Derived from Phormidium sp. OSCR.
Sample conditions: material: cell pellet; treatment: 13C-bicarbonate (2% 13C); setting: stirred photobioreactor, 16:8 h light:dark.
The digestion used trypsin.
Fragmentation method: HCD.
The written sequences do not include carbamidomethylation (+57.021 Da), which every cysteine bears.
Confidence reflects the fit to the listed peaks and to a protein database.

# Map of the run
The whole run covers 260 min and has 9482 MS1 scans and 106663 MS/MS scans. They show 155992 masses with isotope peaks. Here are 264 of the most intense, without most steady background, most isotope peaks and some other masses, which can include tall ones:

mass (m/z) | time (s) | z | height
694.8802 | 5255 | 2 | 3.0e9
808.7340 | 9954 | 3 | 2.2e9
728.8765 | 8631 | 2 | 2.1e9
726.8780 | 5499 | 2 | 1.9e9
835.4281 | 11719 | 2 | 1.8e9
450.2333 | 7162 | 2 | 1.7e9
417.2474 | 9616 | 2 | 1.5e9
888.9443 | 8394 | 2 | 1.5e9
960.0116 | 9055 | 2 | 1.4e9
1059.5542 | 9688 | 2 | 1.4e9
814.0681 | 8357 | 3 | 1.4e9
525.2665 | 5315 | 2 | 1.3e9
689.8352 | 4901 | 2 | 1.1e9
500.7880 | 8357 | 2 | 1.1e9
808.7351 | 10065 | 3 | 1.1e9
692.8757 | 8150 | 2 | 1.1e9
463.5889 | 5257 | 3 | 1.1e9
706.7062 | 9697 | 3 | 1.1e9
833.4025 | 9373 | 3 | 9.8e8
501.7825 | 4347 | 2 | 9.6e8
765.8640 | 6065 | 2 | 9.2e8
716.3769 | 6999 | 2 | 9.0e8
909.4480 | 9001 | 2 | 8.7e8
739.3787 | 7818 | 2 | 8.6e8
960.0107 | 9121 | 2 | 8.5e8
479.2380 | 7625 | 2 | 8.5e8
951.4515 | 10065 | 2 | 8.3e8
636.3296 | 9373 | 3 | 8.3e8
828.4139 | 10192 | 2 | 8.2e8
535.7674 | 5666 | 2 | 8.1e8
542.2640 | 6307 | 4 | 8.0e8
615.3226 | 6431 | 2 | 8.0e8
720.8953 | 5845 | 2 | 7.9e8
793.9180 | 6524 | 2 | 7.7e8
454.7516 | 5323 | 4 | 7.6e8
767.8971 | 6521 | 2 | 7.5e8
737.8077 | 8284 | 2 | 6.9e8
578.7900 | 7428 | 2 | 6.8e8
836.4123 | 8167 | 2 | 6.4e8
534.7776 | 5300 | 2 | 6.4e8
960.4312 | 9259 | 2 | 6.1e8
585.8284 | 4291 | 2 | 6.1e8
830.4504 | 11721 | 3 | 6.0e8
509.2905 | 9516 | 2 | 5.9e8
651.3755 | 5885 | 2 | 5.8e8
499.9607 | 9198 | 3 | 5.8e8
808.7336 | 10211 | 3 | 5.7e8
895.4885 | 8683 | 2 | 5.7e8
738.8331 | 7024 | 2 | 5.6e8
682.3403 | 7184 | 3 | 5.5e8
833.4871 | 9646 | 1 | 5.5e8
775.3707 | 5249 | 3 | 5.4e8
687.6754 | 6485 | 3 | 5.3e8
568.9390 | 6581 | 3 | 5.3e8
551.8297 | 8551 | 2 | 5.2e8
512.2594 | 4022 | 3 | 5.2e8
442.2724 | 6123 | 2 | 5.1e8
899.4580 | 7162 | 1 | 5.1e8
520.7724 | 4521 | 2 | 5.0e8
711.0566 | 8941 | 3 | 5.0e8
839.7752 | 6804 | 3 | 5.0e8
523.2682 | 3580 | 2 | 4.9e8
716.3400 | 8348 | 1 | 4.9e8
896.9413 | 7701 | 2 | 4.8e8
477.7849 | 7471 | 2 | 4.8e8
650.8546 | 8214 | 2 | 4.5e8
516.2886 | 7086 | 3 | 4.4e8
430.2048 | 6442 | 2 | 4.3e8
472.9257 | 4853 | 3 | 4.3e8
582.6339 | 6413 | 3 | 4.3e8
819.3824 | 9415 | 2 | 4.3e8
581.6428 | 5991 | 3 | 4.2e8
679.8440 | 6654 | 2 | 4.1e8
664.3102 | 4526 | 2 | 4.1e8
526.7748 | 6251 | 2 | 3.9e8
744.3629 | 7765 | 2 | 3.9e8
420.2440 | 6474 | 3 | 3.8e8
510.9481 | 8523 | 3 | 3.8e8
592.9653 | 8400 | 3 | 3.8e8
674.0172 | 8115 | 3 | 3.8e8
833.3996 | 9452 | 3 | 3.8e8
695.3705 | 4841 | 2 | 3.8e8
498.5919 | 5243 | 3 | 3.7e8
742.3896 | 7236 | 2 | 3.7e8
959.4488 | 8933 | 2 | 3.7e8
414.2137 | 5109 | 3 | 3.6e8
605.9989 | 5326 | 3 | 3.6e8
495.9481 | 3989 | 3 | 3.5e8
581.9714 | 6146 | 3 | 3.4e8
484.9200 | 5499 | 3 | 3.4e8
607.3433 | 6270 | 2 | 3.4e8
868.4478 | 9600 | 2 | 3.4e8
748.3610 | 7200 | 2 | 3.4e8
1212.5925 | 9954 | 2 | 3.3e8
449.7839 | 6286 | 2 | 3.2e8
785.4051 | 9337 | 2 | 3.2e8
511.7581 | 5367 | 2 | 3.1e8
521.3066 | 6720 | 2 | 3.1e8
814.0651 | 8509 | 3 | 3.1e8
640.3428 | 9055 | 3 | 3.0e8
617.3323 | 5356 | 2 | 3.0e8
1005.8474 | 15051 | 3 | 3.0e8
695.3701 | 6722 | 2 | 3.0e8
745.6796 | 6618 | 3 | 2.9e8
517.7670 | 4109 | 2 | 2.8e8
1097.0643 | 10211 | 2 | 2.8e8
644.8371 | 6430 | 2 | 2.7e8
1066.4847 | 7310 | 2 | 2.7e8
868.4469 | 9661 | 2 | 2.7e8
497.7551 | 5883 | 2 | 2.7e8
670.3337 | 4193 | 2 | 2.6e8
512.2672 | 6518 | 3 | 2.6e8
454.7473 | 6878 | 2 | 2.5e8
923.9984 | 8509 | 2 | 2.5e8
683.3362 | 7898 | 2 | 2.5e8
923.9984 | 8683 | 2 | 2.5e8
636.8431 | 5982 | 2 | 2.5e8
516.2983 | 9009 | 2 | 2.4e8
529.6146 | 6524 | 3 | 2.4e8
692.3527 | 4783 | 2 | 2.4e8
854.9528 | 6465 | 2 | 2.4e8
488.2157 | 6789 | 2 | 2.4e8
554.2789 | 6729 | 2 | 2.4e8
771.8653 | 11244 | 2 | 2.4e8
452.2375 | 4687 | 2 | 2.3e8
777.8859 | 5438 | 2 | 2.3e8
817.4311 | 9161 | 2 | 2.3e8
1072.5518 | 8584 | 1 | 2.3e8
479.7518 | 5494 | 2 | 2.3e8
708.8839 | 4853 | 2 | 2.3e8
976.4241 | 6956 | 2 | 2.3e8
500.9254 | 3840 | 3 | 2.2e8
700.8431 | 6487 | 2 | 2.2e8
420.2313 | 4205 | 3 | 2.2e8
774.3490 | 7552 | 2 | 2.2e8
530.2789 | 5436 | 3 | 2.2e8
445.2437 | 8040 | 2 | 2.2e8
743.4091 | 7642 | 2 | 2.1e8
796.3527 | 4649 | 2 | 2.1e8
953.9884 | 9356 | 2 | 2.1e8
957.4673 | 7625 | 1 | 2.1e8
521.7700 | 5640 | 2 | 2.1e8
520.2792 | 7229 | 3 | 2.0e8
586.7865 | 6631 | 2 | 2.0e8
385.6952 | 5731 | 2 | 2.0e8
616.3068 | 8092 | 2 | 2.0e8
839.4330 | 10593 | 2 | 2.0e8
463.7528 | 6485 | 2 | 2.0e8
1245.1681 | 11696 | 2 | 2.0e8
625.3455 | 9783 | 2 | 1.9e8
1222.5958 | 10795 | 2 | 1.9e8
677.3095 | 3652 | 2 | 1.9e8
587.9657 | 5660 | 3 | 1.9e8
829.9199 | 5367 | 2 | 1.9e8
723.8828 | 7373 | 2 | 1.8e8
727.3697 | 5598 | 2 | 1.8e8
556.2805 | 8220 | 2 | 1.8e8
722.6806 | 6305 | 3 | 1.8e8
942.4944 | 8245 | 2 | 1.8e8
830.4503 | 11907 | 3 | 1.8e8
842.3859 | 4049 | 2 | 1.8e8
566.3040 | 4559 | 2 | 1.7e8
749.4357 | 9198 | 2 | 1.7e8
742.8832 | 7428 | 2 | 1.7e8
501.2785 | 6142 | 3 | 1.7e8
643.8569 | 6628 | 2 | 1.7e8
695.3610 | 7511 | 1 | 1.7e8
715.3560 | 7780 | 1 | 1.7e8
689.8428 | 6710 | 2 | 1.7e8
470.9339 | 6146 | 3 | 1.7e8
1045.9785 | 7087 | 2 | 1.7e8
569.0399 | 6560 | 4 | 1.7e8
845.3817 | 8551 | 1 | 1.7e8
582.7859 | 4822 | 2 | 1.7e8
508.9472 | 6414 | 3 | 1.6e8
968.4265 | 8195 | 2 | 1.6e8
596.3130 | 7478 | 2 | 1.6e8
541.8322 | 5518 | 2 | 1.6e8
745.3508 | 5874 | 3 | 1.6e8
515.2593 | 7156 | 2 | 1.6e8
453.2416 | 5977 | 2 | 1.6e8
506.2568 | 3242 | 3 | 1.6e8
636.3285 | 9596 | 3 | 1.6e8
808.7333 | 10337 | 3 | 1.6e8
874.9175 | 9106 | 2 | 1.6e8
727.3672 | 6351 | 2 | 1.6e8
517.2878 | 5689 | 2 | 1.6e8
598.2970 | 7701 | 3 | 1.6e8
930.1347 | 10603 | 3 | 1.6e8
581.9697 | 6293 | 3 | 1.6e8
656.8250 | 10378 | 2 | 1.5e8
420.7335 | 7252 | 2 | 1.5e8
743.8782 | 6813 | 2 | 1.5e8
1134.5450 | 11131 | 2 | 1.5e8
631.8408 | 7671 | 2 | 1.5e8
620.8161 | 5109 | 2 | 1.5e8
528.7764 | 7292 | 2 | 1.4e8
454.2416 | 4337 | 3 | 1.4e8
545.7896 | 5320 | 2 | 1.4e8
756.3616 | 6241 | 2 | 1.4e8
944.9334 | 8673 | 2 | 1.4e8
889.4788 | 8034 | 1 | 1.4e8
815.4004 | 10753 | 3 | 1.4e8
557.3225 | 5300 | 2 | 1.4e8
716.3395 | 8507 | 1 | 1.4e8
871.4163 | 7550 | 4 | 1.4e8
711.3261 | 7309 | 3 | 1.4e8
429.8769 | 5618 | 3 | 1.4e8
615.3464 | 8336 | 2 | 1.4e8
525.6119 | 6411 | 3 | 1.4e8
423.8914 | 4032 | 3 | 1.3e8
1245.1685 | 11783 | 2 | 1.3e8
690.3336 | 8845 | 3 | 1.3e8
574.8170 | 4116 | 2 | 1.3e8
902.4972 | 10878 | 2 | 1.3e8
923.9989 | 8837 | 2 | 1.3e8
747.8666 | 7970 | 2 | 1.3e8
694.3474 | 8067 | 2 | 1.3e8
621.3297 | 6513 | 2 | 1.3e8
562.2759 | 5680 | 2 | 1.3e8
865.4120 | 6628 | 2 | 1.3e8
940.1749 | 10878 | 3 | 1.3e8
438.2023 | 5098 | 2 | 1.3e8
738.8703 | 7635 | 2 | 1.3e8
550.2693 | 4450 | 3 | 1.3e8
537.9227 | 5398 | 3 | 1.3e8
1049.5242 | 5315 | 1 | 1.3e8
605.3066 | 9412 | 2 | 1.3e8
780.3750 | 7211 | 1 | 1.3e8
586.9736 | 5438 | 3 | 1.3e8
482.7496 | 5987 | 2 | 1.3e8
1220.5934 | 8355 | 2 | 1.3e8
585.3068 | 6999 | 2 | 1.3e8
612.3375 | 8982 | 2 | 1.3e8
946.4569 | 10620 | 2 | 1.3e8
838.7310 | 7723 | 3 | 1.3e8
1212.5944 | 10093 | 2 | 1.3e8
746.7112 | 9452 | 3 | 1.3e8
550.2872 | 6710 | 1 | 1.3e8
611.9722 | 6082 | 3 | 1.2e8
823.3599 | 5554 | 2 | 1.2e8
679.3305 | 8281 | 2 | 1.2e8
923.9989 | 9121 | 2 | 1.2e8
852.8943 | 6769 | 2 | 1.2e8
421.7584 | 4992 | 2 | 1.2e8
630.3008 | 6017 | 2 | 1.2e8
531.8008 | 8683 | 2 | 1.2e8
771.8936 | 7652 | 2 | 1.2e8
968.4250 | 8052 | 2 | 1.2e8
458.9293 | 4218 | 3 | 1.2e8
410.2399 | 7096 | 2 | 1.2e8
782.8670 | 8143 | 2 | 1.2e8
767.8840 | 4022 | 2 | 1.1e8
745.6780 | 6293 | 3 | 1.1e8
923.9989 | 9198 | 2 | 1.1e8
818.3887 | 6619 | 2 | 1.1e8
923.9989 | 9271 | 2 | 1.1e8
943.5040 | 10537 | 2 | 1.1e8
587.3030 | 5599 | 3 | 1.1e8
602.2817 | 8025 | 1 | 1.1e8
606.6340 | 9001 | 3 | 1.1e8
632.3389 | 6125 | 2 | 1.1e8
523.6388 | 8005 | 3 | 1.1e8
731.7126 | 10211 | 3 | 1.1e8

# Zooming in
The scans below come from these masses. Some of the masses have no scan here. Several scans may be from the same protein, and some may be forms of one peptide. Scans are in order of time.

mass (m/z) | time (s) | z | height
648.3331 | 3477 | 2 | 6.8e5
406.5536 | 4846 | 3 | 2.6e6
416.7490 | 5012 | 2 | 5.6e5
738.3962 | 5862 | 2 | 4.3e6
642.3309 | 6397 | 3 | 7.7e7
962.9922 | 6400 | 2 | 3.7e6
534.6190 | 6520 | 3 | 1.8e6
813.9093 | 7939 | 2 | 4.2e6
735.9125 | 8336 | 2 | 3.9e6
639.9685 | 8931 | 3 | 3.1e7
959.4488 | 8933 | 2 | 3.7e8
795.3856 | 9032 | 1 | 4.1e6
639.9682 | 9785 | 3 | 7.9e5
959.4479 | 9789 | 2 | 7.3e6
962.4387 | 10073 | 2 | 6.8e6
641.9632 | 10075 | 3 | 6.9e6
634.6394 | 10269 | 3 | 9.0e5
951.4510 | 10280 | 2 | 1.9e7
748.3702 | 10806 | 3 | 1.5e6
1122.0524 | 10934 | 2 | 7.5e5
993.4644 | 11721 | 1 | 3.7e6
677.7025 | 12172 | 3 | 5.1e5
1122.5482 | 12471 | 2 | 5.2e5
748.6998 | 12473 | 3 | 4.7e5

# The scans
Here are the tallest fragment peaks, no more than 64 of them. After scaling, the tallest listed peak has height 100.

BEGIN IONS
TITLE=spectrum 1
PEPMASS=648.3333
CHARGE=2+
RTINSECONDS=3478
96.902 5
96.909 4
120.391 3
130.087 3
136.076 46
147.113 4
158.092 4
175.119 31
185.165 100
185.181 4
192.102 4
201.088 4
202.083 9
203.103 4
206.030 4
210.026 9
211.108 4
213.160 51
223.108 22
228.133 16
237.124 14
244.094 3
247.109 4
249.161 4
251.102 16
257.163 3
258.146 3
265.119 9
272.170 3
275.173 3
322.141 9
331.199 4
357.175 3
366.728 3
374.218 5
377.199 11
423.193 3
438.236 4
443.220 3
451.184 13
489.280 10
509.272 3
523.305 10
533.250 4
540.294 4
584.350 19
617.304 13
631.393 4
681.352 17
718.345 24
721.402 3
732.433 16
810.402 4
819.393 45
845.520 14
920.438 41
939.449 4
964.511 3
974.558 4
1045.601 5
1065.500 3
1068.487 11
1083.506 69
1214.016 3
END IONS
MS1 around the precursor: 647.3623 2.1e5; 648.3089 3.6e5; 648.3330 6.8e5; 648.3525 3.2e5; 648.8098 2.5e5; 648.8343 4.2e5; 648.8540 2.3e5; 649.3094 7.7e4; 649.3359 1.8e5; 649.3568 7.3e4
Candidate peptides:
  VIYTTTNEAQR	confident
Ions assigned: 136.076 = imm Y | 158.092 = y1-NH3 | 175.119 = y1 | 185.165 = a2 | 201.088 = int. EA | 203.103 = int. TT | 213.160 = b2 | 237.124 = int. YT-CO | 244.094 = int. NE | 247.109 = int. YT-H2O | 265.119 = int. YT | 374.218 = y3 | 533.250 = y9-H2O 2+ | 617.304 = y5 | 718.345 = y6 | 819.393 = y7 | 920.438 = y8 | 1065.500 = y9-H2O | 1083.506 = y9
Likely interfering peptide: INEEEATAYQK, charge 2, m/z 648.31; its peaks: 147.113 = y1 | 228.133 = b2 | 275.173 = y2 | 357.175 = b3 | 438.236 = y3 | 509.272 = y4 | 681.352 = y6 | 810.402 = y7 | 1068.487 = y9

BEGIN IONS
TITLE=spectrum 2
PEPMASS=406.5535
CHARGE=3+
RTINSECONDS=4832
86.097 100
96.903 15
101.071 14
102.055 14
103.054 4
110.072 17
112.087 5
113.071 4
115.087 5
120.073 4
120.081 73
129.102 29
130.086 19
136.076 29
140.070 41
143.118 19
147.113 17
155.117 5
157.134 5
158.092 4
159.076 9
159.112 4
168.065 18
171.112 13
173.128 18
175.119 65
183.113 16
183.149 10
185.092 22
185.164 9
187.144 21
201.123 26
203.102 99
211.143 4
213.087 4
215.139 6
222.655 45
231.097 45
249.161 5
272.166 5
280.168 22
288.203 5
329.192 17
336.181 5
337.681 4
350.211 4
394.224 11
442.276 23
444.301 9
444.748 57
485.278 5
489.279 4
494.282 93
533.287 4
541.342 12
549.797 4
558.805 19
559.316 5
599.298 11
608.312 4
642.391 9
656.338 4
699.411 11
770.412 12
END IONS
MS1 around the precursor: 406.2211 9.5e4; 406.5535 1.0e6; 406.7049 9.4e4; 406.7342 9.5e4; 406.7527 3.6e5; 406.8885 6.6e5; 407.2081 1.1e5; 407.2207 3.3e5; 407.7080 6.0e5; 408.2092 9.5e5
Candidate peptides:
  TEVTLDDIRR	confident
Ions assigned: 86.097 = imm L/I | 102.055 = imm E | 112.087 = imm R-NH3 | 158.092 = y1-NH3 | 173.128 = int. VT-CO | 175.119 = y1 | 183.113 = int. VT-H2O | 187.144 = int. TL-CO | 201.123 = int. VT | 203.102 = a2 | 213.087 = b2-H2O | 215.139 = int. TL | 222.655 = y3 2+ | 231.097 = b2 | 280.168 = y4 2+ | 337.681 = y5 2+ | 394.224 = y6 2+ | 444.301 = y3 | 444.748 = y7 2+ | 485.278 = y8-H2O 2+ | 494.282 = y8 2+ | 549.797 = y9-H2O 2+ | 558.805 = y9 2+ | 770.412 = y6-NH3

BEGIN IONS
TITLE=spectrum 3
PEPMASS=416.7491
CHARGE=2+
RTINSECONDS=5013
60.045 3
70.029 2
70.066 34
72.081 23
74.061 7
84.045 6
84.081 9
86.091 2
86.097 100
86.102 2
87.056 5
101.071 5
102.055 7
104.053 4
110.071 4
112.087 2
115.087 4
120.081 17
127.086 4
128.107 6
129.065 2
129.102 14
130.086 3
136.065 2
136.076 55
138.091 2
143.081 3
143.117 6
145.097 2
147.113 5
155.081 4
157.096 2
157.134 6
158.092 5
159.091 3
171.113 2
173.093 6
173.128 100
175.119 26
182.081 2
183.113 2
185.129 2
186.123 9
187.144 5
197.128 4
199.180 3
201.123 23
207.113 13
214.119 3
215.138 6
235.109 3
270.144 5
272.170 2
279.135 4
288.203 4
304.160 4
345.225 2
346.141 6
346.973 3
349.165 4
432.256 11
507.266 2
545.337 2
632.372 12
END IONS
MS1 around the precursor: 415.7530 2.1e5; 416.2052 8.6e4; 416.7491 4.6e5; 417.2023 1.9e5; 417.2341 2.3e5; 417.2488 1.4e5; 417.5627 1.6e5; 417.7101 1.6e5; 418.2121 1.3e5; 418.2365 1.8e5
Candidate peptides:
  SISISVAR	leaning
Protein: Keratin, type II cytoskeletal 1 (KRT1, P04264, Homo sapiens) (or a close relative), a common contaminant, if the peptide is right
Ions assigned: 60.045 = a1 | 72.081 = imm V | 86.097 = imm L/I | 112.087 = imm R-NH3 | 143.117 = int. VA-CO | 158.092 = y1-NH3 | 171.113 = int. VA | 173.128 = a2 | 175.119 = y1 | 183.113 = b2-H2O | 201.123 = b2 | 270.144 = b3-H2O | 345.225 = y3 | 432.256 = y4 | 545.337 = y5 | 632.372 = y6

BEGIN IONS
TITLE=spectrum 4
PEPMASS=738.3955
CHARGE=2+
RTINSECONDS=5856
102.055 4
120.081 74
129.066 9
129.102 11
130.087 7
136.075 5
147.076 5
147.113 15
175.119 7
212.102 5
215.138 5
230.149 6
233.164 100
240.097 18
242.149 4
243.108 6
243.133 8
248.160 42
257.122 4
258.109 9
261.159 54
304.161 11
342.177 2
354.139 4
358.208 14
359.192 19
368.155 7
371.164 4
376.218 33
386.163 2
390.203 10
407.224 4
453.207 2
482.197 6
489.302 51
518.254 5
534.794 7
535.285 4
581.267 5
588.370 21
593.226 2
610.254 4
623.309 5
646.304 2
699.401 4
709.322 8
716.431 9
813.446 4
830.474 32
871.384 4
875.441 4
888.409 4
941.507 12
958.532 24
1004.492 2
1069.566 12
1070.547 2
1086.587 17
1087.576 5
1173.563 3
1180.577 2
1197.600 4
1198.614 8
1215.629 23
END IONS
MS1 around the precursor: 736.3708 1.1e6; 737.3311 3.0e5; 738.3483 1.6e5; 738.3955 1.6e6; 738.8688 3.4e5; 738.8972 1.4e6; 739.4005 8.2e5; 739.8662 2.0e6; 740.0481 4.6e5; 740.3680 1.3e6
Candidate peptides:
  FLEQQNQVLQTK	confident
Protein: Keratin, type II cytoskeletal 1 (KRT1, P04264, Homo sapiens) (or a close relative), a common contaminant
Ions assigned: 102.055 = imm E | 120.081 = imm F | 129.102 = y1-H2O | 130.087 = y1-NH3 | 147.113 = y1 | 215.138 = int. LE-CO | 230.149 = y2-H2O | 233.164 = a2 | 240.097 = int. EQ-H2O | 242.149 = int. LQ | 243.108 = int. QN | 243.133 = int. LE | 248.160 = y2 | 257.122 = int. QQ | 258.109 = int. EQ | 261.159 = b2 | 342.177 = int. NQV | 358.208 = y3-H2O | 359.192 = y3-NH3 | 371.164 = int. QQN | 376.218 = y3 | 390.203 = b3 | 407.224 = y7-NH3 2+ | 489.302 = y4 | 518.254 = b4 | 534.794 = y9-H2O 2+ | 535.285 = y9-NH3 2+ | 588.370 = y5 | 699.401 = y6-NH3 | 716.431 = y6 | 813.446 = y7-NH3 | 830.474 = y7 | 871.384 = b7-NH3 | 888.409 = b7 | 941.507 = y8-NH3 | 958.532 = y8 | 1069.566 = y9-NH3 | 1086.587 = y9 | 1198.614 = y10-NH3 | 1215.629 = y10

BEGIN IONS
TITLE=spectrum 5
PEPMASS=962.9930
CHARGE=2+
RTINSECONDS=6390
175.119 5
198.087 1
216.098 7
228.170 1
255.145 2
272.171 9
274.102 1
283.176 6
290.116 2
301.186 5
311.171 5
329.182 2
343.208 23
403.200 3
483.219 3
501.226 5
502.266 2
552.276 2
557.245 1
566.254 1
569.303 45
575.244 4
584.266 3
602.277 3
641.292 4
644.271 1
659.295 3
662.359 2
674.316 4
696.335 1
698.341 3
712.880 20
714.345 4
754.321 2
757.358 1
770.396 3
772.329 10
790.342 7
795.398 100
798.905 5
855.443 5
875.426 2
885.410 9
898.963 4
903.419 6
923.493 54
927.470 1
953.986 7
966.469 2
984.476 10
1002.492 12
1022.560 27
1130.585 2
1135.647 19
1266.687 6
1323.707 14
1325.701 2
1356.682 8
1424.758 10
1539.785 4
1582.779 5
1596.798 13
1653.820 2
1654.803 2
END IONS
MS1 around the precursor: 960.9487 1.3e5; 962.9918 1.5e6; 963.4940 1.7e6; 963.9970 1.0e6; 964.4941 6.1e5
Candidate peptides:
  GSIGDRGM[Oxidation]LVKPEPEAPR	fairly confident
Ions assigned: 175.119 = y1 | 228.170 = int. VK | 255.145 = y2-NH3 | 272.171 = y2 | 343.208 = y3 | 552.276 = y5-NH3 | 569.303 = y5 | 698.341 = y6 | 772.329 = b8-H2O | 790.342 = b8 | 795.398 = y7 | 885.410 = b9-H2O | 903.419 = b9 | 923.493 = y8 | 953.986 = parent-H2O 2+ | 984.476 = b10-H2O | 1002.492 = b10 | 1022.560 = y9 | 1130.585 = b11 | 1135.647 = y10 | 1356.682 = b13 | 1582.779 = b15 | 1653.820 = b16

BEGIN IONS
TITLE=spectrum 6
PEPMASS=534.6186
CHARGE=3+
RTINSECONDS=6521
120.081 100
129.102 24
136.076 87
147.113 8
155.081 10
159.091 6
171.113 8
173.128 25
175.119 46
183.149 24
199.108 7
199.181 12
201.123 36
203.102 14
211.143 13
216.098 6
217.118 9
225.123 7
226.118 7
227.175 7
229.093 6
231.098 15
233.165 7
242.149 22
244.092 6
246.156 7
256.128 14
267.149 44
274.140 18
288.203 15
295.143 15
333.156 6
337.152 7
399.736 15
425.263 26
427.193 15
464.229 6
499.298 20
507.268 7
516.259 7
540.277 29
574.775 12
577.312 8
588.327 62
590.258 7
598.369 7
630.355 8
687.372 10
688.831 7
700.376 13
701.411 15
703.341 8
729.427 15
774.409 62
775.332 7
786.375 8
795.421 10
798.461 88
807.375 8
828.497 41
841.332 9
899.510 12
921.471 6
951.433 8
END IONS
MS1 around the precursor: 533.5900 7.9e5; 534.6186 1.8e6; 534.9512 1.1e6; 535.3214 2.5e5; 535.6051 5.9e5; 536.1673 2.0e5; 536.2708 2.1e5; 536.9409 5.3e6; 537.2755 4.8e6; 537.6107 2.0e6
Candidate peptides:
  LPTNNYTPIYHLR	confident
Ions assigned: 136.076 = imm Y | 175.119 = y1 | 183.149 = a2 | 211.143 = b2 | 288.203 = y2 | 399.736 = y6 2+ | 425.263 = y3 | 427.193 = int. PTNN | 540.277 = b5 | 588.327 = y4 | 590.258 = int. PTNNY | 701.411 = y5 | 703.341 = b6 | 786.375 = b7-H2O | 798.461 = y6 | 899.510 = y7

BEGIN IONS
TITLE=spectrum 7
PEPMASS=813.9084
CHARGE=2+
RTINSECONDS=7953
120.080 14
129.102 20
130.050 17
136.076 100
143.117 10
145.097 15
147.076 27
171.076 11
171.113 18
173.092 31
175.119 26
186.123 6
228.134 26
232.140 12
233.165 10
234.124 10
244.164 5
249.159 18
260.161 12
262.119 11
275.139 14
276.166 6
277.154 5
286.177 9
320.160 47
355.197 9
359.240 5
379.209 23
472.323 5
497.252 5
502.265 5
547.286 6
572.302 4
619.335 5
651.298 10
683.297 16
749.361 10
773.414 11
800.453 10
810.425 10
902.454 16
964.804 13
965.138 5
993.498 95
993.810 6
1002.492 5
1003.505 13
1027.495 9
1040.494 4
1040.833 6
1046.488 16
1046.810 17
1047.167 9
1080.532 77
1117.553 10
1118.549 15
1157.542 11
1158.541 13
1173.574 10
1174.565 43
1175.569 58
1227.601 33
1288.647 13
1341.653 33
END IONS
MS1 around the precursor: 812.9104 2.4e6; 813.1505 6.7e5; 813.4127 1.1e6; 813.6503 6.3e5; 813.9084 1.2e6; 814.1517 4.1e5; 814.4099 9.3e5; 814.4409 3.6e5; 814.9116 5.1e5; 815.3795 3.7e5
Candidate peptides:
  TAINFSPNYETITR	confident
Ions assigned: 120.080 = imm F | 136.076 = imm Y | 145.097 = a2 | 173.092 = b2 | 175.119 = y1 | 276.166 = y2 | 286.177 = b3 | 497.252 = y8 2+ | 547.286 = b5 | 619.335 = y5 | 993.498 = y8 | 1080.532 = y9 | 1227.601 = y10 | 1341.653 = y11

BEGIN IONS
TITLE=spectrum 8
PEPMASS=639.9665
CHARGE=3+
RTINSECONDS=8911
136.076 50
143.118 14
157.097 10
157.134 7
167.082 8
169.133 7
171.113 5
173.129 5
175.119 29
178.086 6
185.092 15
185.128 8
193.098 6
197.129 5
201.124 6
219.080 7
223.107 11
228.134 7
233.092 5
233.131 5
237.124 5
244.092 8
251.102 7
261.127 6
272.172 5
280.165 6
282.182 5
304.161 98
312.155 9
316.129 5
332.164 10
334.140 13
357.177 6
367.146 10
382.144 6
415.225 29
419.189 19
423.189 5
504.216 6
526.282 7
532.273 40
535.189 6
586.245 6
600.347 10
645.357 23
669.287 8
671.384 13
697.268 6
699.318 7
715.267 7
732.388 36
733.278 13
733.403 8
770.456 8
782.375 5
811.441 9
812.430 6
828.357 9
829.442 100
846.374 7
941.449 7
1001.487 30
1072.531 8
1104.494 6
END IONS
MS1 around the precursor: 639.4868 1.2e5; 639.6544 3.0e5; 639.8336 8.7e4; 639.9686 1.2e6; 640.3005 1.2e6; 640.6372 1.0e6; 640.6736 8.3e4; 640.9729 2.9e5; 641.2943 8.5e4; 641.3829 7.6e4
Candidate peptides:
  YSTYAM[Oxidation]LAGDPSILDER	confident
Ions assigned: 136.076 = imm Y | 157.097 = int. PS-CO | 157.134 = int. LA-CO | 167.082 = int. PS-H2O | 173.129 = int. SI-CO | 175.119 = y1 | 185.092 = int. PS | 185.128 = int. LA | 201.124 = int. SI | 219.080 = int. AM[Oxidation] | 223.107 = a2 | 233.092 = b2-H2O | 233.131 = int. M[Oxidation]L-CO | 244.092 = int. AGD | 251.102 = b2 | 261.127 = int. M[Oxidation]L | 304.161 = y2 | 332.164 = int. AM[Oxidation]L | 334.140 = b3-H2O | 357.177 = int. LAGD | 382.144 = int. YAM[Oxidation] | 415.225 = y7 2+ | 419.189 = y3 | 423.189 = int. STYA | 532.273 = y4 | 586.245 = b5 | 645.357 = y5 | 669.287 = b6-CH4SO | 732.388 = y6 | 782.375 = b7-CH4SO | 828.357 = b7-H2O | 829.442 = y7 | 846.374 = b7 | 1001.487 = y9 | 1072.531 = y10

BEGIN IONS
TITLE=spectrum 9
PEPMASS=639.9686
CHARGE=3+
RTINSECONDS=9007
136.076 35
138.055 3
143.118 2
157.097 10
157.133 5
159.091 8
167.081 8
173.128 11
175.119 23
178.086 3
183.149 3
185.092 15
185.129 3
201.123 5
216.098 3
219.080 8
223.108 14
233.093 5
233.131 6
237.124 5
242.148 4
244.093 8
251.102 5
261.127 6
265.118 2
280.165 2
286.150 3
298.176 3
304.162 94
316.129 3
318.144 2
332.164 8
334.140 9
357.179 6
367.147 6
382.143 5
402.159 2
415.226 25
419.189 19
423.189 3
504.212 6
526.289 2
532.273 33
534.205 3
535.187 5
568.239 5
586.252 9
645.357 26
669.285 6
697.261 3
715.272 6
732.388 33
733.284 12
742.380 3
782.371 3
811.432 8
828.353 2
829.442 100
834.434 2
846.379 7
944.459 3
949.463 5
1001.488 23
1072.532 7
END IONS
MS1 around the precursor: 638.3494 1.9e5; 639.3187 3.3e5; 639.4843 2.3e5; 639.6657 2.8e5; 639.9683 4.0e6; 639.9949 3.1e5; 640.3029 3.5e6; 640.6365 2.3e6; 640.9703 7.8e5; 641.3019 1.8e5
Same precursor as scan 8, but 2 min later. The peaks in common include scan 8's y3, y4, y5, y6, y7, y7 2+, y9 and y10.
Candidate peptides:
  YSTYAM[Oxidation]LAGDPSILDER	confident
Ions assigned: 136.076 = imm Y | 157.097 = int. PS-CO | 157.133 = int. LA-CO | 167.081 = int. PS-H2O | 173.128 = int. SI-CO | 175.119 = y1 | 185.092 = int. PS | 185.129 = int. LA | 201.123 = int. SI | 219.080 = int. AM[Oxidation] | 223.108 = a2 | 233.093 = b2-H2O | 233.131 = int. M[Oxidation]L-CO | 237.124 = int. TY-CO | 242.148 = int. LAG | 244.093 = int. AGD | 251.102 = b2 | 261.127 = int. M[Oxidation]L | 265.118 = int. TY | 280.165 = int. PSI-H2O | 286.150 = y2-H2O | 298.176 = int. PSI | 304.162 = y2 | 332.164 = int. AM[Oxidation]L | 334.140 = b3-H2O | 357.179 = int. LAGD | 382.143 = int. YAM[Oxidation] | 402.159 = y3-NH3 | 415.226 = y7 2+ | 419.189 = y3 | 423.189 = int. STYA | 526.289 = int. PSILD | 532.273 = y4 | 568.239 = b5-H2O | 586.252 = b5 | 645.357 = y5 | 669.285 = b6-CH4SO | 715.272 = b6-H2O | 732.388 = y6 | 733.284 = b6 | 782.371 = b7-CH4SO | 811.432 = y7-H2O | 828.353 = b7-H2O | 829.442 = y7 | 846.379 = b7 | 944.459 = y8 | 1001.488 = y9 | 1072.532 = y10

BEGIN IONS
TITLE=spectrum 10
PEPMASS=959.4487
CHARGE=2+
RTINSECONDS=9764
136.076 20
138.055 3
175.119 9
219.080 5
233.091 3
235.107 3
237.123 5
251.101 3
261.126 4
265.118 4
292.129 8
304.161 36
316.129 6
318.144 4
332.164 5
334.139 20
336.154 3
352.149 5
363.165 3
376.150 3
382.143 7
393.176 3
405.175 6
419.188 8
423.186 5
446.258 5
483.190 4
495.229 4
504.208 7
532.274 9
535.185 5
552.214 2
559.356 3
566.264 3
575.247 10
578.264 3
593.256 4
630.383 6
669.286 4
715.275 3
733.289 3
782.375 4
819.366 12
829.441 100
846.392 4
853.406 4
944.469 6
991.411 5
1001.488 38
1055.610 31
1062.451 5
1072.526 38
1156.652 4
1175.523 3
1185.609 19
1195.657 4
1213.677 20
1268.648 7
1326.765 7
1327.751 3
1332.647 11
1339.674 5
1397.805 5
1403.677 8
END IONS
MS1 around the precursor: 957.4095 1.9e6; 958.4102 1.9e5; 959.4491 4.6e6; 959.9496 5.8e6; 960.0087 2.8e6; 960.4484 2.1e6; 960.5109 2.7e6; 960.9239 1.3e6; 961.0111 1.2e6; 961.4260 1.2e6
The same neutral mass as scan 9, in a different charge state, but 13 min later. Recurring here: that scan's y1, y2, y3, y4, y7, y8, y9 and y10.
Candidate peptides:
  YSTYAM[Oxidation]LAGDPSILDER	confident
Ions assigned: 136.076 = imm Y | 175.119 = y1 | 219.080 = int. AM[Oxidation] | 233.091 = b2-H2O | 235.107 = int. YA | 237.123 = int. TY-CO | 251.101 = b2 | 261.126 = int. M[Oxidation]L | 265.118 = int. TY | 304.161 = y2 | 318.144 = int. TYA-H2O | 332.164 = int. AM[Oxidation]L | 334.139 = b3-H2O | 336.154 = int. TYA | 352.149 = b3 | 382.143 = int. YAM[Oxidation] | 419.188 = y3 | 423.186 = int. STYA | 483.190 = int. TYAM[Oxidation] | 495.229 = int. YAM[Oxidation]L | 532.274 = y4 | 669.286 = b6-CH4SO | 715.275 = b6-H2O | 733.289 = b6 | 782.375 = b7-CH4SO | 829.441 = y7 | 853.406 = b8-CH4SO | 944.469 = y8 | 1001.488 = y9 | 1072.526 = y10 | 1185.609 = y11 | 1268.648 = y12-CH4SO | 1332.647 = y12 | 1403.677 = y13

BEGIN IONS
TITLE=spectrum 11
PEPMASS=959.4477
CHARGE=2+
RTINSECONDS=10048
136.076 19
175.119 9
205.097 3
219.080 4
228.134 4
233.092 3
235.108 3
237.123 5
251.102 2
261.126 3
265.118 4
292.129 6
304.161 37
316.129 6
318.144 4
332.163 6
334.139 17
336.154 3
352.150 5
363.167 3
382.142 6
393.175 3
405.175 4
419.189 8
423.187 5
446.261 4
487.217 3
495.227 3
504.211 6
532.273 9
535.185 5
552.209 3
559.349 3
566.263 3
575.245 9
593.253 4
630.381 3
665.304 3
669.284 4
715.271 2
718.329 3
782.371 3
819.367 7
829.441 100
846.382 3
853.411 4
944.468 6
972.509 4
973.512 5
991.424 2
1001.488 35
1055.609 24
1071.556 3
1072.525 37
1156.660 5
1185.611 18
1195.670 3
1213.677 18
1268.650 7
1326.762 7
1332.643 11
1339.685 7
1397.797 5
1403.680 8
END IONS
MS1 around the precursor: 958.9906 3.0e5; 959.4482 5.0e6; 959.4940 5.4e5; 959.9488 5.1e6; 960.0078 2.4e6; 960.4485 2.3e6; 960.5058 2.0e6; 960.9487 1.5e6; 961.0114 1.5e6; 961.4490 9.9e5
Same precursor as scan 10, but 5 min later. Shared peaks include scan 10's y4, y7, y8, y9, y10, y11, y12 and y13.
Candidate peptides:
  YSTYAM[Oxidation]LAGDPSILDER	confident
Ions assigned: 136.076 = imm Y | 175.119 = y1 | 219.080 = int. AM[Oxidation] | 233.092 = b2-H2O | 235.108 = int. YA | 237.123 = int. TY-CO | 251.102 = b2 | 261.126 = int. M[Oxidation]L | 265.118 = int. TY | 304.161 = y2 | 318.144 = int. TYA-H2O | 332.163 = int. AM[Oxidation]L | 334.139 = b3-H2O | 336.154 = int. TYA | 352.150 = b3 | 382.142 = int. YAM[Oxidation] | 419.189 = y3 | 423.187 = int. STYA | 495.227 = int. YAM[Oxidation]L | 532.273 = y4 | 669.284 = b6-CH4SO | 715.271 = b6-H2O | 782.371 = b7-CH4SO | 829.441 = y7 | 853.411 = b8-CH4SO | 944.468 = y8 | 1001.488 = y9 | 1072.525 = y10 | 1185.611 = y11 | 1268.650 = y12-CH4SO | 1332.643 = y12 | 1339.685 = y13-CH4SO | 1403.680 = y13

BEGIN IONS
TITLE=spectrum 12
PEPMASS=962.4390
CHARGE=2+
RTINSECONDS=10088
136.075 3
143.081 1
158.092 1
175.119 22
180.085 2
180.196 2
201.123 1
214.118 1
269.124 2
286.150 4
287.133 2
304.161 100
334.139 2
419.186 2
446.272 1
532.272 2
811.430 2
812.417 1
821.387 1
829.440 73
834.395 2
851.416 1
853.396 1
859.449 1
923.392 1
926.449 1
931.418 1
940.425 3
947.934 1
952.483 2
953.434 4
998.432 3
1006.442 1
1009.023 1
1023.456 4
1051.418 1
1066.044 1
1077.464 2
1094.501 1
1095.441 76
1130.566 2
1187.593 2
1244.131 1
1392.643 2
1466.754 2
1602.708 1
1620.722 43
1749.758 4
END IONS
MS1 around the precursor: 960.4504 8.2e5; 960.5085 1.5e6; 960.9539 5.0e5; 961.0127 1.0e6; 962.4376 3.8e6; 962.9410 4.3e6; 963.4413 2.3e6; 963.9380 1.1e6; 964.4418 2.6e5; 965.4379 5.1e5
Candidate peptides:
  YSTYAMLAGDPSILDER and a sodium ion in place of a proton (+21.982 Da), position not fixed by the fragments	tentative
Ions assigned: 136.075 = imm Y | 158.092 = y1-NH3 | 175.119 = y1 | 201.123 = int. SI | 286.150 = y2-H2O | 287.133 = y2-NH3 | 304.161 = y2 | 334.139 = b3-H2O | 419.186 = y3 | 532.272 = y4 | 811.430 = y7-H2O | 812.417 = y7-NH3 | 829.440 = y7 | 940.425 = b9-H2O | 953.434 = parent-H2O 2+ | 1006.442 = y9-NH3 | 1094.501 = y10 | 1095.441 = b10 | 1392.643 = y13-NH3 | 1602.708 = b15-H2O | 1620.722 = b15 | 1749.758 = b16

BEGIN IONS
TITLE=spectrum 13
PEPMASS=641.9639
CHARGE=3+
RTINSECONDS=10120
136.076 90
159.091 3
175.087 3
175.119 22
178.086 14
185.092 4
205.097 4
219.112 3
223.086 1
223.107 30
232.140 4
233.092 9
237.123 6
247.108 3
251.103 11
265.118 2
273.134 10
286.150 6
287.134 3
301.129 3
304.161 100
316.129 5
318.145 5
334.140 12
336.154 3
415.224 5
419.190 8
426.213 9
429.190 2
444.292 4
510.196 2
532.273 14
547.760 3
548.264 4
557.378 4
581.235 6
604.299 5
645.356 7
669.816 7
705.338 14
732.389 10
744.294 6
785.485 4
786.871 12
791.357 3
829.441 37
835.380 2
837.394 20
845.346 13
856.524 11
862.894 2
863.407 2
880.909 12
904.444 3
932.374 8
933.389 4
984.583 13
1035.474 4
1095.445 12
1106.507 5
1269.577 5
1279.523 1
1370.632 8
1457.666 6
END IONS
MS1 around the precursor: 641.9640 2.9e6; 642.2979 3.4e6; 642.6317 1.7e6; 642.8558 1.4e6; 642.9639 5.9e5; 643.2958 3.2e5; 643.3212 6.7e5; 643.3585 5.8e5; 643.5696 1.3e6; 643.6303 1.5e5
Against scan 9, the neutral mass is about 5.99 Da heavier. Recurring here: scan 9's y1, y2, y3, y4, y5, y6, y7 and y7 2+.
Candidate peptides:
  YSTYAMLAGDPSILDER with a sodium ion in place of a proton (+21.982 Da) (unlocalised)	fairly confident
Ions assigned: 136.076 = imm Y | 175.119 = y1 | 185.092 = int. PS | 223.107 = a2 | 233.092 = b2-H2O | 237.123 = int. TY-CO | 247.108 = int. TY-H2O | 251.103 = b2 | 265.118 = int. TY | 286.150 = y2-H2O | 287.134 = y2-NH3 | 304.161 = y2 | 318.145 = int. TYA-H2O | 334.140 = b3-H2O | 336.154 = int. TYA | 415.224 = y7 2+ | 419.190 = y3 | 532.273 = y4 | 547.760 = y10 2+ | 548.264 = y10 2+ isotope | 604.299 = y11 2+ | 645.356 = y5 | 669.816 = y12 2+ | 705.338 = y13 2+ | 732.389 = y6 | 786.871 = y14 2+ | 829.441 = y7 | 837.394 = y15 2+ | 880.909 = y16 2+ | 1095.445 = b10 | 1279.523 = b12

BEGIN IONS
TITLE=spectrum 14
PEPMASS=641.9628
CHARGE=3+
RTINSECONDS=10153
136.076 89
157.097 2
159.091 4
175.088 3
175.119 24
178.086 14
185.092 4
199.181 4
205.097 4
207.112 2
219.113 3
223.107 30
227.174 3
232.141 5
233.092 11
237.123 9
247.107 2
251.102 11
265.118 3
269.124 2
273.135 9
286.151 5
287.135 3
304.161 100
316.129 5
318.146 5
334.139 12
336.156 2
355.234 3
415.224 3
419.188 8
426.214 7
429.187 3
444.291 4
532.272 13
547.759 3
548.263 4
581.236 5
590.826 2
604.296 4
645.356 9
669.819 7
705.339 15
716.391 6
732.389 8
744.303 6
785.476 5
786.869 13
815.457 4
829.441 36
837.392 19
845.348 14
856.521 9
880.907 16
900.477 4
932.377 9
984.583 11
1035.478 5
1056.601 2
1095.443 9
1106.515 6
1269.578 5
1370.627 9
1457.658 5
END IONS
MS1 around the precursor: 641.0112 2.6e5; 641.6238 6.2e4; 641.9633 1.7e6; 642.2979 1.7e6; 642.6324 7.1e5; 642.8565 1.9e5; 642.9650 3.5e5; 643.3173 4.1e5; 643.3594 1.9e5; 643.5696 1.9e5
Same precursor as scan 13. Recurring here: scan 13's y7 2+, y10 2+, y11 2+, y12 2+, y13 2+, y14 2+, y15 2+ and y16 2+.
Candidate peptides:
  YSTYAMLAGDPSILDER with a sodium ion in place of a proton (+21.982 Da); the site is not settled	fairly confident
Ions assigned: 136.076 = imm Y | 157.097 = int. PS-CO | 175.119 = y1 | 185.092 = int. PS | 199.181 = int. IL-CO | 223.107 = a2 | 227.174 = int. IL | 233.092 = b2-H2O | 237.123 = int. TY-CO | 247.107 = int. TY-H2O | 251.102 = b2 | 265.118 = int. TY | 286.151 = y2-H2O | 287.135 = y2-NH3 | 304.161 = y2 | 318.146 = int. TYA-H2O | 334.139 = b3-H2O | 336.156 = int. TYA | 415.224 = y7 2+ | 419.188 = y3 | 532.272 = y4 | 547.759 = y10 2+ | 548.263 = y10 2+ isotope | 604.296 = y11 2+ | 645.356 = y5 | 669.819 = y12 2+ | 705.339 = y13 2+ | 732.389 = y6 | 786.869 = y14 2+ | 829.441 = y7 | 837.392 = y15 2+ | 880.907 = y16 2+ | 1095.443 = b10

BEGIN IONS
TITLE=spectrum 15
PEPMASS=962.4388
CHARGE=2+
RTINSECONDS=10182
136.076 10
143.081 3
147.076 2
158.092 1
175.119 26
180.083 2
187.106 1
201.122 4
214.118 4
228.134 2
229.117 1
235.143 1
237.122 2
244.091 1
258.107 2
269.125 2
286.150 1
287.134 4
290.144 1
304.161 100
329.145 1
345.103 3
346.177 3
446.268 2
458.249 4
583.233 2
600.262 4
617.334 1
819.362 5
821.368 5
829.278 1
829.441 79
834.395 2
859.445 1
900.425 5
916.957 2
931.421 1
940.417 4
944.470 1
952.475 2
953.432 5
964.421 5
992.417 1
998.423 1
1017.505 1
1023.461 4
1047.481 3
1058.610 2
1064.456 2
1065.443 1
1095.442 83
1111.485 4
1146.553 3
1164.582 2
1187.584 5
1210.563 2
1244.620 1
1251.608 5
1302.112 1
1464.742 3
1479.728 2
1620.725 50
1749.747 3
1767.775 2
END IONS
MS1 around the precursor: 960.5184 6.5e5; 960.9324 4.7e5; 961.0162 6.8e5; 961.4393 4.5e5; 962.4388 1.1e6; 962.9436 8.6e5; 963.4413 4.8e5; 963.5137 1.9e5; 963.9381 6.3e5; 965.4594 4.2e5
Candidate peptides: no confident match

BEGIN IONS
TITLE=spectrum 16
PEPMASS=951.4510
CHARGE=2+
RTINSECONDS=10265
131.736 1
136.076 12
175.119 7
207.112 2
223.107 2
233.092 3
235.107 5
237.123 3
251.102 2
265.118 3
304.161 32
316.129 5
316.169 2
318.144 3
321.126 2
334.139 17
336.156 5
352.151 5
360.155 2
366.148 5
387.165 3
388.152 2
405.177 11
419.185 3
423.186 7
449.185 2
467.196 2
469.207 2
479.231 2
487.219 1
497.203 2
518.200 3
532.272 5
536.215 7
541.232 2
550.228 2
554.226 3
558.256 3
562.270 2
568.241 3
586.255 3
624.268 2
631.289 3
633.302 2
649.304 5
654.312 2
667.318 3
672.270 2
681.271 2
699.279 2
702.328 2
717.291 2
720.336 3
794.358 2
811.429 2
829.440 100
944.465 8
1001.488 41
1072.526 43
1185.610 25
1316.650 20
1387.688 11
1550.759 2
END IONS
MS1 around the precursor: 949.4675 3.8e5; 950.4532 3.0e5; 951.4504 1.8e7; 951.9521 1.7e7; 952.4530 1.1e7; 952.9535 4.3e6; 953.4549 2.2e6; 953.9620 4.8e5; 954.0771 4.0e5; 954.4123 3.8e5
Against scan 8, the neutral mass is about 15.99 Da lighter. Shared peaks include scan 8's b5, y1, y2, y3, y4, y7, y9 and y10.
Candidate peptides:
  YSTYAMLAGDPSILDER	confident
Ions assigned: 136.076 = imm Y | 175.119 = y1 | 207.112 = int. YA-CO | 223.107 = a2 | 233.092 = b2-H2O | 235.107 = int. YA | 237.123 = int. TY-CO | 251.102 = b2 | 265.118 = int. TY | 304.161 = y2 | 316.169 = int. AML | 318.144 = int. TYA-H2O | 334.139 = b3-H2O | 336.156 = int. TYA | 352.151 = b3 | 366.148 = int. YAM | 419.185 = y3 | 423.186 = int. STYA | 467.196 = int. TYAM | 479.231 = int. YAML | 497.203 = b4-H2O | 532.272 = y4 | 558.256 = a5 | 568.241 = b5-H2O | 586.255 = b5 | 699.279 = b6-H2O | 717.291 = b6 | 811.429 = y7-H2O | 829.440 = y7 | 944.465 = y8 | 1001.488 = y9 | 1072.526 = y10 | 1185.610 = y11 | 1316.650 = y12 | 1387.688 = y13 | 1550.759 = y14

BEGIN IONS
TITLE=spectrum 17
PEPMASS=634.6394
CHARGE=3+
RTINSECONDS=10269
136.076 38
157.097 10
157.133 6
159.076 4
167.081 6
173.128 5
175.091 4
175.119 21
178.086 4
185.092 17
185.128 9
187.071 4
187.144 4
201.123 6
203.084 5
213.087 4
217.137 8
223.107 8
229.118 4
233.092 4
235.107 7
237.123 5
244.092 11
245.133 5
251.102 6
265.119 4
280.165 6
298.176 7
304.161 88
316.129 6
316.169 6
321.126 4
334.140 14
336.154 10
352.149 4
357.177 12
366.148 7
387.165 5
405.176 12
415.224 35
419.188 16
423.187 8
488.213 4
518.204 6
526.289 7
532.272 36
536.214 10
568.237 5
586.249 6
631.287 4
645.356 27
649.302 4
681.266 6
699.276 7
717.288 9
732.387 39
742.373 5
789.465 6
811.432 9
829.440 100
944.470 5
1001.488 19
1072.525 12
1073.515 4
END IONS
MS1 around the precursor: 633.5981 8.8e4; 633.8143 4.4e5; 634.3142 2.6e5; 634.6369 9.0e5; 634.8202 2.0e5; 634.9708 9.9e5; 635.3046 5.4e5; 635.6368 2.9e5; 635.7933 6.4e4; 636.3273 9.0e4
Same neutral mass as scan 16, at another charge and at about the same time. The peaks in common include scan 16's y1, y2, y3, y4, y7, y8, y9 and y10.
Candidate peptides:
  YSTYAMLAGDPSILDER	confident
Ions assigned: 136.076 = imm Y | 157.097 = int. PS-CO | 157.133 = int. LA-CO | 167.081 = int. PS-H2O | 173.128 = int. SI-CO | 175.091 = int. AM-CO | 175.119 = y1 | 185.092 = int. PS | 185.128 = int. LA | 201.123 = int. SI | 203.084 = int. AM | 213.087 = int. DP | 217.137 = int. ML-CO | 223.107 = a2 | 229.118 = int. LD | 233.092 = b2-H2O | 235.107 = int. YA | 237.123 = int. TY-CO | 244.092 = int. AGD | 245.133 = int. ML | 251.102 = b2 | 265.119 = int. TY | 280.165 = int. PSI-H2O | 298.176 = int. PSI | 304.161 = y2 | 316.169 = int. AML | 334.140 = b3-H2O | 336.154 = int. TYA | 352.149 = b3 | 357.177 = int. LAGD | 366.148 = int. YAM | 415.224 = y7 2+ | 419.188 = y3 | 423.187 = int. STYA | 526.289 = int. PSILD | 532.272 = y4 | 568.237 = b5-H2O | 586.249 = b5 | 645.356 = y5 | 699.276 = b6-H2O | 717.288 = b6 | 732.387 = y6 | 811.432 = y7-H2O | 829.440 = y7 | 944.470 = y8 | 1001.488 = y9 | 1072.525 = y10

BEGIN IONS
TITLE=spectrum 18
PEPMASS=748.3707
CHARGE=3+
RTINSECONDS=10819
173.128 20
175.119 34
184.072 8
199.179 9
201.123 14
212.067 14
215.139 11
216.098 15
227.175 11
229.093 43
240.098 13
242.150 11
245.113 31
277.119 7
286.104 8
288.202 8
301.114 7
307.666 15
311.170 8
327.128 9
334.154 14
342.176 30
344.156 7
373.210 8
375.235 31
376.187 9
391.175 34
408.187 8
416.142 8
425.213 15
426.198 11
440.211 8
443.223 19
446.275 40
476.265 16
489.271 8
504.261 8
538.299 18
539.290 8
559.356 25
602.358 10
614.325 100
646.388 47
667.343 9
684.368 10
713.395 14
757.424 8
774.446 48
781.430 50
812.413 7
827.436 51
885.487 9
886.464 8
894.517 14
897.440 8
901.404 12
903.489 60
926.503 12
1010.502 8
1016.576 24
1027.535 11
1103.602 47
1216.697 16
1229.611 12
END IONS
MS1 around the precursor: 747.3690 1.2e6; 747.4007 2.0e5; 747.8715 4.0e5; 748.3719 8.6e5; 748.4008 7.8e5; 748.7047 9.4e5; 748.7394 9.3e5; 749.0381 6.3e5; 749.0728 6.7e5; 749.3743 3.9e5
Candidate peptides:
  NGEDVAMLAISDTVNVPAAAER	fairly confident
Ions assigned: 175.119 = y1 | 301.114 = b3 | 307.666 = y6 2+ | 311.170 = int. NVP | 416.142 = b4 | 440.211 = int. PAAAE | 614.325 = y6 | 713.395 = y7 | 827.436 = y8 | 901.404 = b9 | 926.503 = y9 | 1229.611 = y12

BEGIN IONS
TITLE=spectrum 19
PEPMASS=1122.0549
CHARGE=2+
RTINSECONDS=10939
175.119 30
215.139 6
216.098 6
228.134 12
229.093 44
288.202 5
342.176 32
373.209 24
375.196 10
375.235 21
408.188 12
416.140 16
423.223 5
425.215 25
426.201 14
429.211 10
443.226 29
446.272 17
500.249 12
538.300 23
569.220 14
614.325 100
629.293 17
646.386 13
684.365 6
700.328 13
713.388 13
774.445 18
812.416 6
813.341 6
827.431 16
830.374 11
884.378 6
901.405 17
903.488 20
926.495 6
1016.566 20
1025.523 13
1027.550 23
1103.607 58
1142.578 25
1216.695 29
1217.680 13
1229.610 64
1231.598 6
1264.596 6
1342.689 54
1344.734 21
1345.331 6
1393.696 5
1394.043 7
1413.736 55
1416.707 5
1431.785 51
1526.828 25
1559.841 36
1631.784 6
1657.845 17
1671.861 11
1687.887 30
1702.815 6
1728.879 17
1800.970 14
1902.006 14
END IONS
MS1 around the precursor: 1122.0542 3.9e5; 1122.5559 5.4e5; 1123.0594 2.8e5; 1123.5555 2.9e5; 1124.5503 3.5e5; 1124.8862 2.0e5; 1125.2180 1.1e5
Same neutral mass as scan 18, at another charge, but 2 min later. Recurring here: that scan's b4, b9, y1, y6, y7, y8, y9 and y12.
Candidate peptides:
  NGEDVAMLAISDTVNVPAAAER	confident
Ions assigned: 175.119 = y1 | 375.196 = y3 | 416.140 = b4 | 429.211 = y4-NH3 | 500.249 = y5-NH3 | 569.220 = b6-NH3 | 614.325 = y6 | 713.388 = y7 | 813.341 = b8-NH3 | 827.431 = y8 | 830.374 = b8 | 884.378 = b9-NH3 | 901.405 = b9 | 926.495 = y9 | 1027.550 = y10 | 1142.578 = y11 | 1229.610 = y12 | 1342.689 = y13 | 1413.736 = y14 | 1526.828 = y15 | 1657.845 = y16 | 1728.879 = y17

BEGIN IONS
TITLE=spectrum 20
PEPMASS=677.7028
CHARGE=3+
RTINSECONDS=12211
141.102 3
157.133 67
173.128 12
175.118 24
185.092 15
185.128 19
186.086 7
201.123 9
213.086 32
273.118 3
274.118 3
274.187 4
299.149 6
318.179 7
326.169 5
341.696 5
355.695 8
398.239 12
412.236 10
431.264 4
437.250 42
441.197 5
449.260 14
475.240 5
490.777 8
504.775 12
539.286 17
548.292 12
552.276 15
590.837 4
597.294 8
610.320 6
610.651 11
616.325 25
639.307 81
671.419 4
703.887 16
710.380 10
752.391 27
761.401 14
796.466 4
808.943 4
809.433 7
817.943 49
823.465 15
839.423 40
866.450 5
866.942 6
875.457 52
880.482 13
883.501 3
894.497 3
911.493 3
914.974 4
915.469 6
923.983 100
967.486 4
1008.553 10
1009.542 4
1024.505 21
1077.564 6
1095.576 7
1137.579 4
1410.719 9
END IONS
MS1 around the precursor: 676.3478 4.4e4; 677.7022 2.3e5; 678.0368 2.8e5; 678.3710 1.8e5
Candidate peptides:
  ALPDLDRLLGQSLSDYVR	confident
Ions assigned: 157.133 = a2 | 173.128 = int. SL-CO | 175.118 = y1 | 185.092 = int. PD-CO | 185.128 = b2 | 186.086 = int. GQ | 201.123 = int. SL | 213.086 = int. PD | 273.118 = int. GQS | 274.187 = y2 | 326.169 = int. LPD | 437.250 = y3 | 441.197 = int. PDLD | 475.240 = y8-H2O 2+ | 552.276 = y4 | 597.294 = int. PDLDR | 616.325 = y16 3+ | 639.307 = y5 | 703.887 = y12 2+ | 710.380 = int. PDLDRL | 752.391 = y6 | 761.401 = y13 2+ | 808.943 = y14-H2O 2+ | 809.433 = y14-NH3 2+ | 817.943 = y14 2+ | 839.423 = y7 | 866.450 = y15-H2O 2+ | 866.942 = y15-NH3 2+ | 875.457 = y15 2+ | 894.497 = b8 | 914.974 = y16-H2O 2+ | 915.469 = y16-NH3 2+ | 923.983 = y16 2+ | 967.486 = y8 | 1024.505 = y9 | 1137.579 = y10

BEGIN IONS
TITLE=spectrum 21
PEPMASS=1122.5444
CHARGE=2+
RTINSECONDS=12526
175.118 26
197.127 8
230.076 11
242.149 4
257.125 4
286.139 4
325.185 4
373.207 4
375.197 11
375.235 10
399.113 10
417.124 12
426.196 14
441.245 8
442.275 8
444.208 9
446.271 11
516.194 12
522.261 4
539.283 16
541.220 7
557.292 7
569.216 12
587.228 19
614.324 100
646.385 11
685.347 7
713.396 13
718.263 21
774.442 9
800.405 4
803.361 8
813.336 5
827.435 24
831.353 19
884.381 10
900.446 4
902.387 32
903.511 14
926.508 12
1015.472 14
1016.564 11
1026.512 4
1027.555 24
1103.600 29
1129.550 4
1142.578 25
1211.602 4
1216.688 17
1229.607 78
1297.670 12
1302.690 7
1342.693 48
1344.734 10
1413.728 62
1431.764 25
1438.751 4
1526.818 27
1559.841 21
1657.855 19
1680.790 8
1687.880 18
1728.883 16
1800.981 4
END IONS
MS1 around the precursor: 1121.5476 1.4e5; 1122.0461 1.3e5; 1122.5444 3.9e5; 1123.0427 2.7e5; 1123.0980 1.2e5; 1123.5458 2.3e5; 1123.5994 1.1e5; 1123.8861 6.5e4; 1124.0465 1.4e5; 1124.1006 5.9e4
Compared with scan 19, this peptide measures about 0.98 Da heavier. The peaks in common include scan 19's y10, y11, y12, y13, y14, y15, y16 and y17. Shifted by that mass: scan 19's b4 to 417.124, b8 to 831.353, b9 to 902.387.
Candidate peptides:
  N[Deamidated]GEDVAMLAISDTVNVPAAAER	confident
Ions assigned: 175.118 = y1 | 197.127 = int. VP | 286.139 = int. DVA | 375.197 = y3 | 399.113 = b4-H2O | 417.124 = b4 | 516.194 = b5 | 569.216 = b6-H2O | 587.228 = b6 | 614.324 = y6 | 713.396 = y7 | 718.263 = b7 | 803.361 = a8 | 813.336 = b8-H2O | 827.435 = y8 | 831.353 = b8 | 884.381 = b9-H2O | 902.387 = b9 | 926.508 = y9 | 1015.472 = b10 | 1027.555 = y10 | 1142.578 = y11 | 1211.602 = y12-H2O | 1229.607 = y12 | 1342.693 = y13 | 1413.728 = y14 | 1526.818 = y15 | 1657.855 = y16 | 1728.883 = y17

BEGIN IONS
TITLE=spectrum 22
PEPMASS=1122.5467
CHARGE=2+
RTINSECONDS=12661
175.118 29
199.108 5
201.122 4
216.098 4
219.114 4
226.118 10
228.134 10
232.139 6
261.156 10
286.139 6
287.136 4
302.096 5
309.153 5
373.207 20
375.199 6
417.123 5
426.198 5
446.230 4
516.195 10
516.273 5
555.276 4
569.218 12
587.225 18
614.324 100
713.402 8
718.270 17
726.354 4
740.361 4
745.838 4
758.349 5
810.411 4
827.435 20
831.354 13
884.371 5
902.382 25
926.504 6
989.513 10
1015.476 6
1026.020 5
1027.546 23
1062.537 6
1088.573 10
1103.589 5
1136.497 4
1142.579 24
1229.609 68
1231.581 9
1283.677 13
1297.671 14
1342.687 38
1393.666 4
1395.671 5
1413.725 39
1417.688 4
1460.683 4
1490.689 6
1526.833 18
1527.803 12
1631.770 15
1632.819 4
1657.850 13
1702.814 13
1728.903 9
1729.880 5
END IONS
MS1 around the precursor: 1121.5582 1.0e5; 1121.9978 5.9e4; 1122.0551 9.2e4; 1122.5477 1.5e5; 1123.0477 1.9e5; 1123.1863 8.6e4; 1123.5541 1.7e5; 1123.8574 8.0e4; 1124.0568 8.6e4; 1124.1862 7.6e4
Same precursor as scan 21, but 2 min later. The peaks in common include that scan's y10, y11, y12, y13, y14, y15, y16 and y17.
Candidate peptides:
  N[Deamidated]GEDVAMLAISDTVNVPAAAER	confident
Ions assigned: 175.118 = y1 | 201.122 = int. IS | 286.139 = int. DVA | 287.136 = y2-NH3 | 302.096 = b3 | 375.199 = y3 | 417.123 = b4 | 446.230 = y4 | 516.195 = b5 | 569.218 = b6-H2O | 587.225 = b6 | 614.324 = y6 | 713.402 = y7 | 718.270 = b7 | 810.411 = y8-NH3 | 827.435 = y8 | 831.354 = b8 | 884.371 = b9-H2O | 902.382 = b9 | 926.504 = y9 | 1015.476 = b10 | 1027.546 = y10 | 1142.579 = y11 | 1229.609 = y12 | 1342.687 = y13 | 1413.725 = y14 | 1526.833 = y15 | 1657.850 = y16 | 1728.903 = y17

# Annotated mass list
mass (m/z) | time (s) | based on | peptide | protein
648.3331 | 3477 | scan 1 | VIYTTTNEAQR | -
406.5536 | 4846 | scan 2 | TEVTLDDIRR | -
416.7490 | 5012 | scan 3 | SISISVAR (uncertain) | KRT1 of Homo sapiens (or a close relative), a contaminant, if the peptide is right
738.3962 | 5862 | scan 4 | FLEQQNQVLQTK | KRT1 of Homo sapiens (or a close relative), a contaminant
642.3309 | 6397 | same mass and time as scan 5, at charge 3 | GSIGDRGM[Oxidation]LVKPEPEAPR | -
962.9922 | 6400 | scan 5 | GSIGDRGM[Oxidation]LVKPEPEAPR | -
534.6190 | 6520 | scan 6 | LPTNNYTPIYHLR | -
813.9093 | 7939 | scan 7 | TAINFSPNYETITR | -
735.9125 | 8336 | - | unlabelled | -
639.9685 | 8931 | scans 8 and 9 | YSTYAM[Oxidation]LAGDPSILDER | -
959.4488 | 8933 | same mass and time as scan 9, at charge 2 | YSTYAM[Oxidation]LAGDPSILDER | -
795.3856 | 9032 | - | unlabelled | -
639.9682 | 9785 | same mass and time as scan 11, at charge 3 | YSTYAM[Oxidation]LAGDPSILDER | -
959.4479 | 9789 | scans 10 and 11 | YSTYAM[Oxidation]LAGDPSILDER | -
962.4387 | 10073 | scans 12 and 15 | YSTYAMLAGDPSILDER plus a sodium ion in place of a proton (+21.982 Da), site not determined (only a guess) | -
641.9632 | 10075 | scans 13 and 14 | YSTYAMLAGDPSILDER with a sodium ion in place of a proton (+21.982 Da); the site is not settled | -
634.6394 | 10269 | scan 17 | YSTYAMLAGDPSILDER | -
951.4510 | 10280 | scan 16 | YSTYAMLAGDPSILDER | -
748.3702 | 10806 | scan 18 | NGEDVAMLAISDTVNVPAAAER | -
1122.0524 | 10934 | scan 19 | NGEDVAMLAISDTVNVPAAAER | -
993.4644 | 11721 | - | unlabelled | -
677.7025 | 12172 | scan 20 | ALPDLDRLLGQSLSDYVR | -
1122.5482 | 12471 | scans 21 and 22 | N[Deamidated]GEDVAMLAISDTVNVPAAAER | -
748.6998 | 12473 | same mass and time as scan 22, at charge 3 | N[Deamidated]GEDVAMLAISDTVNVPAAAER | -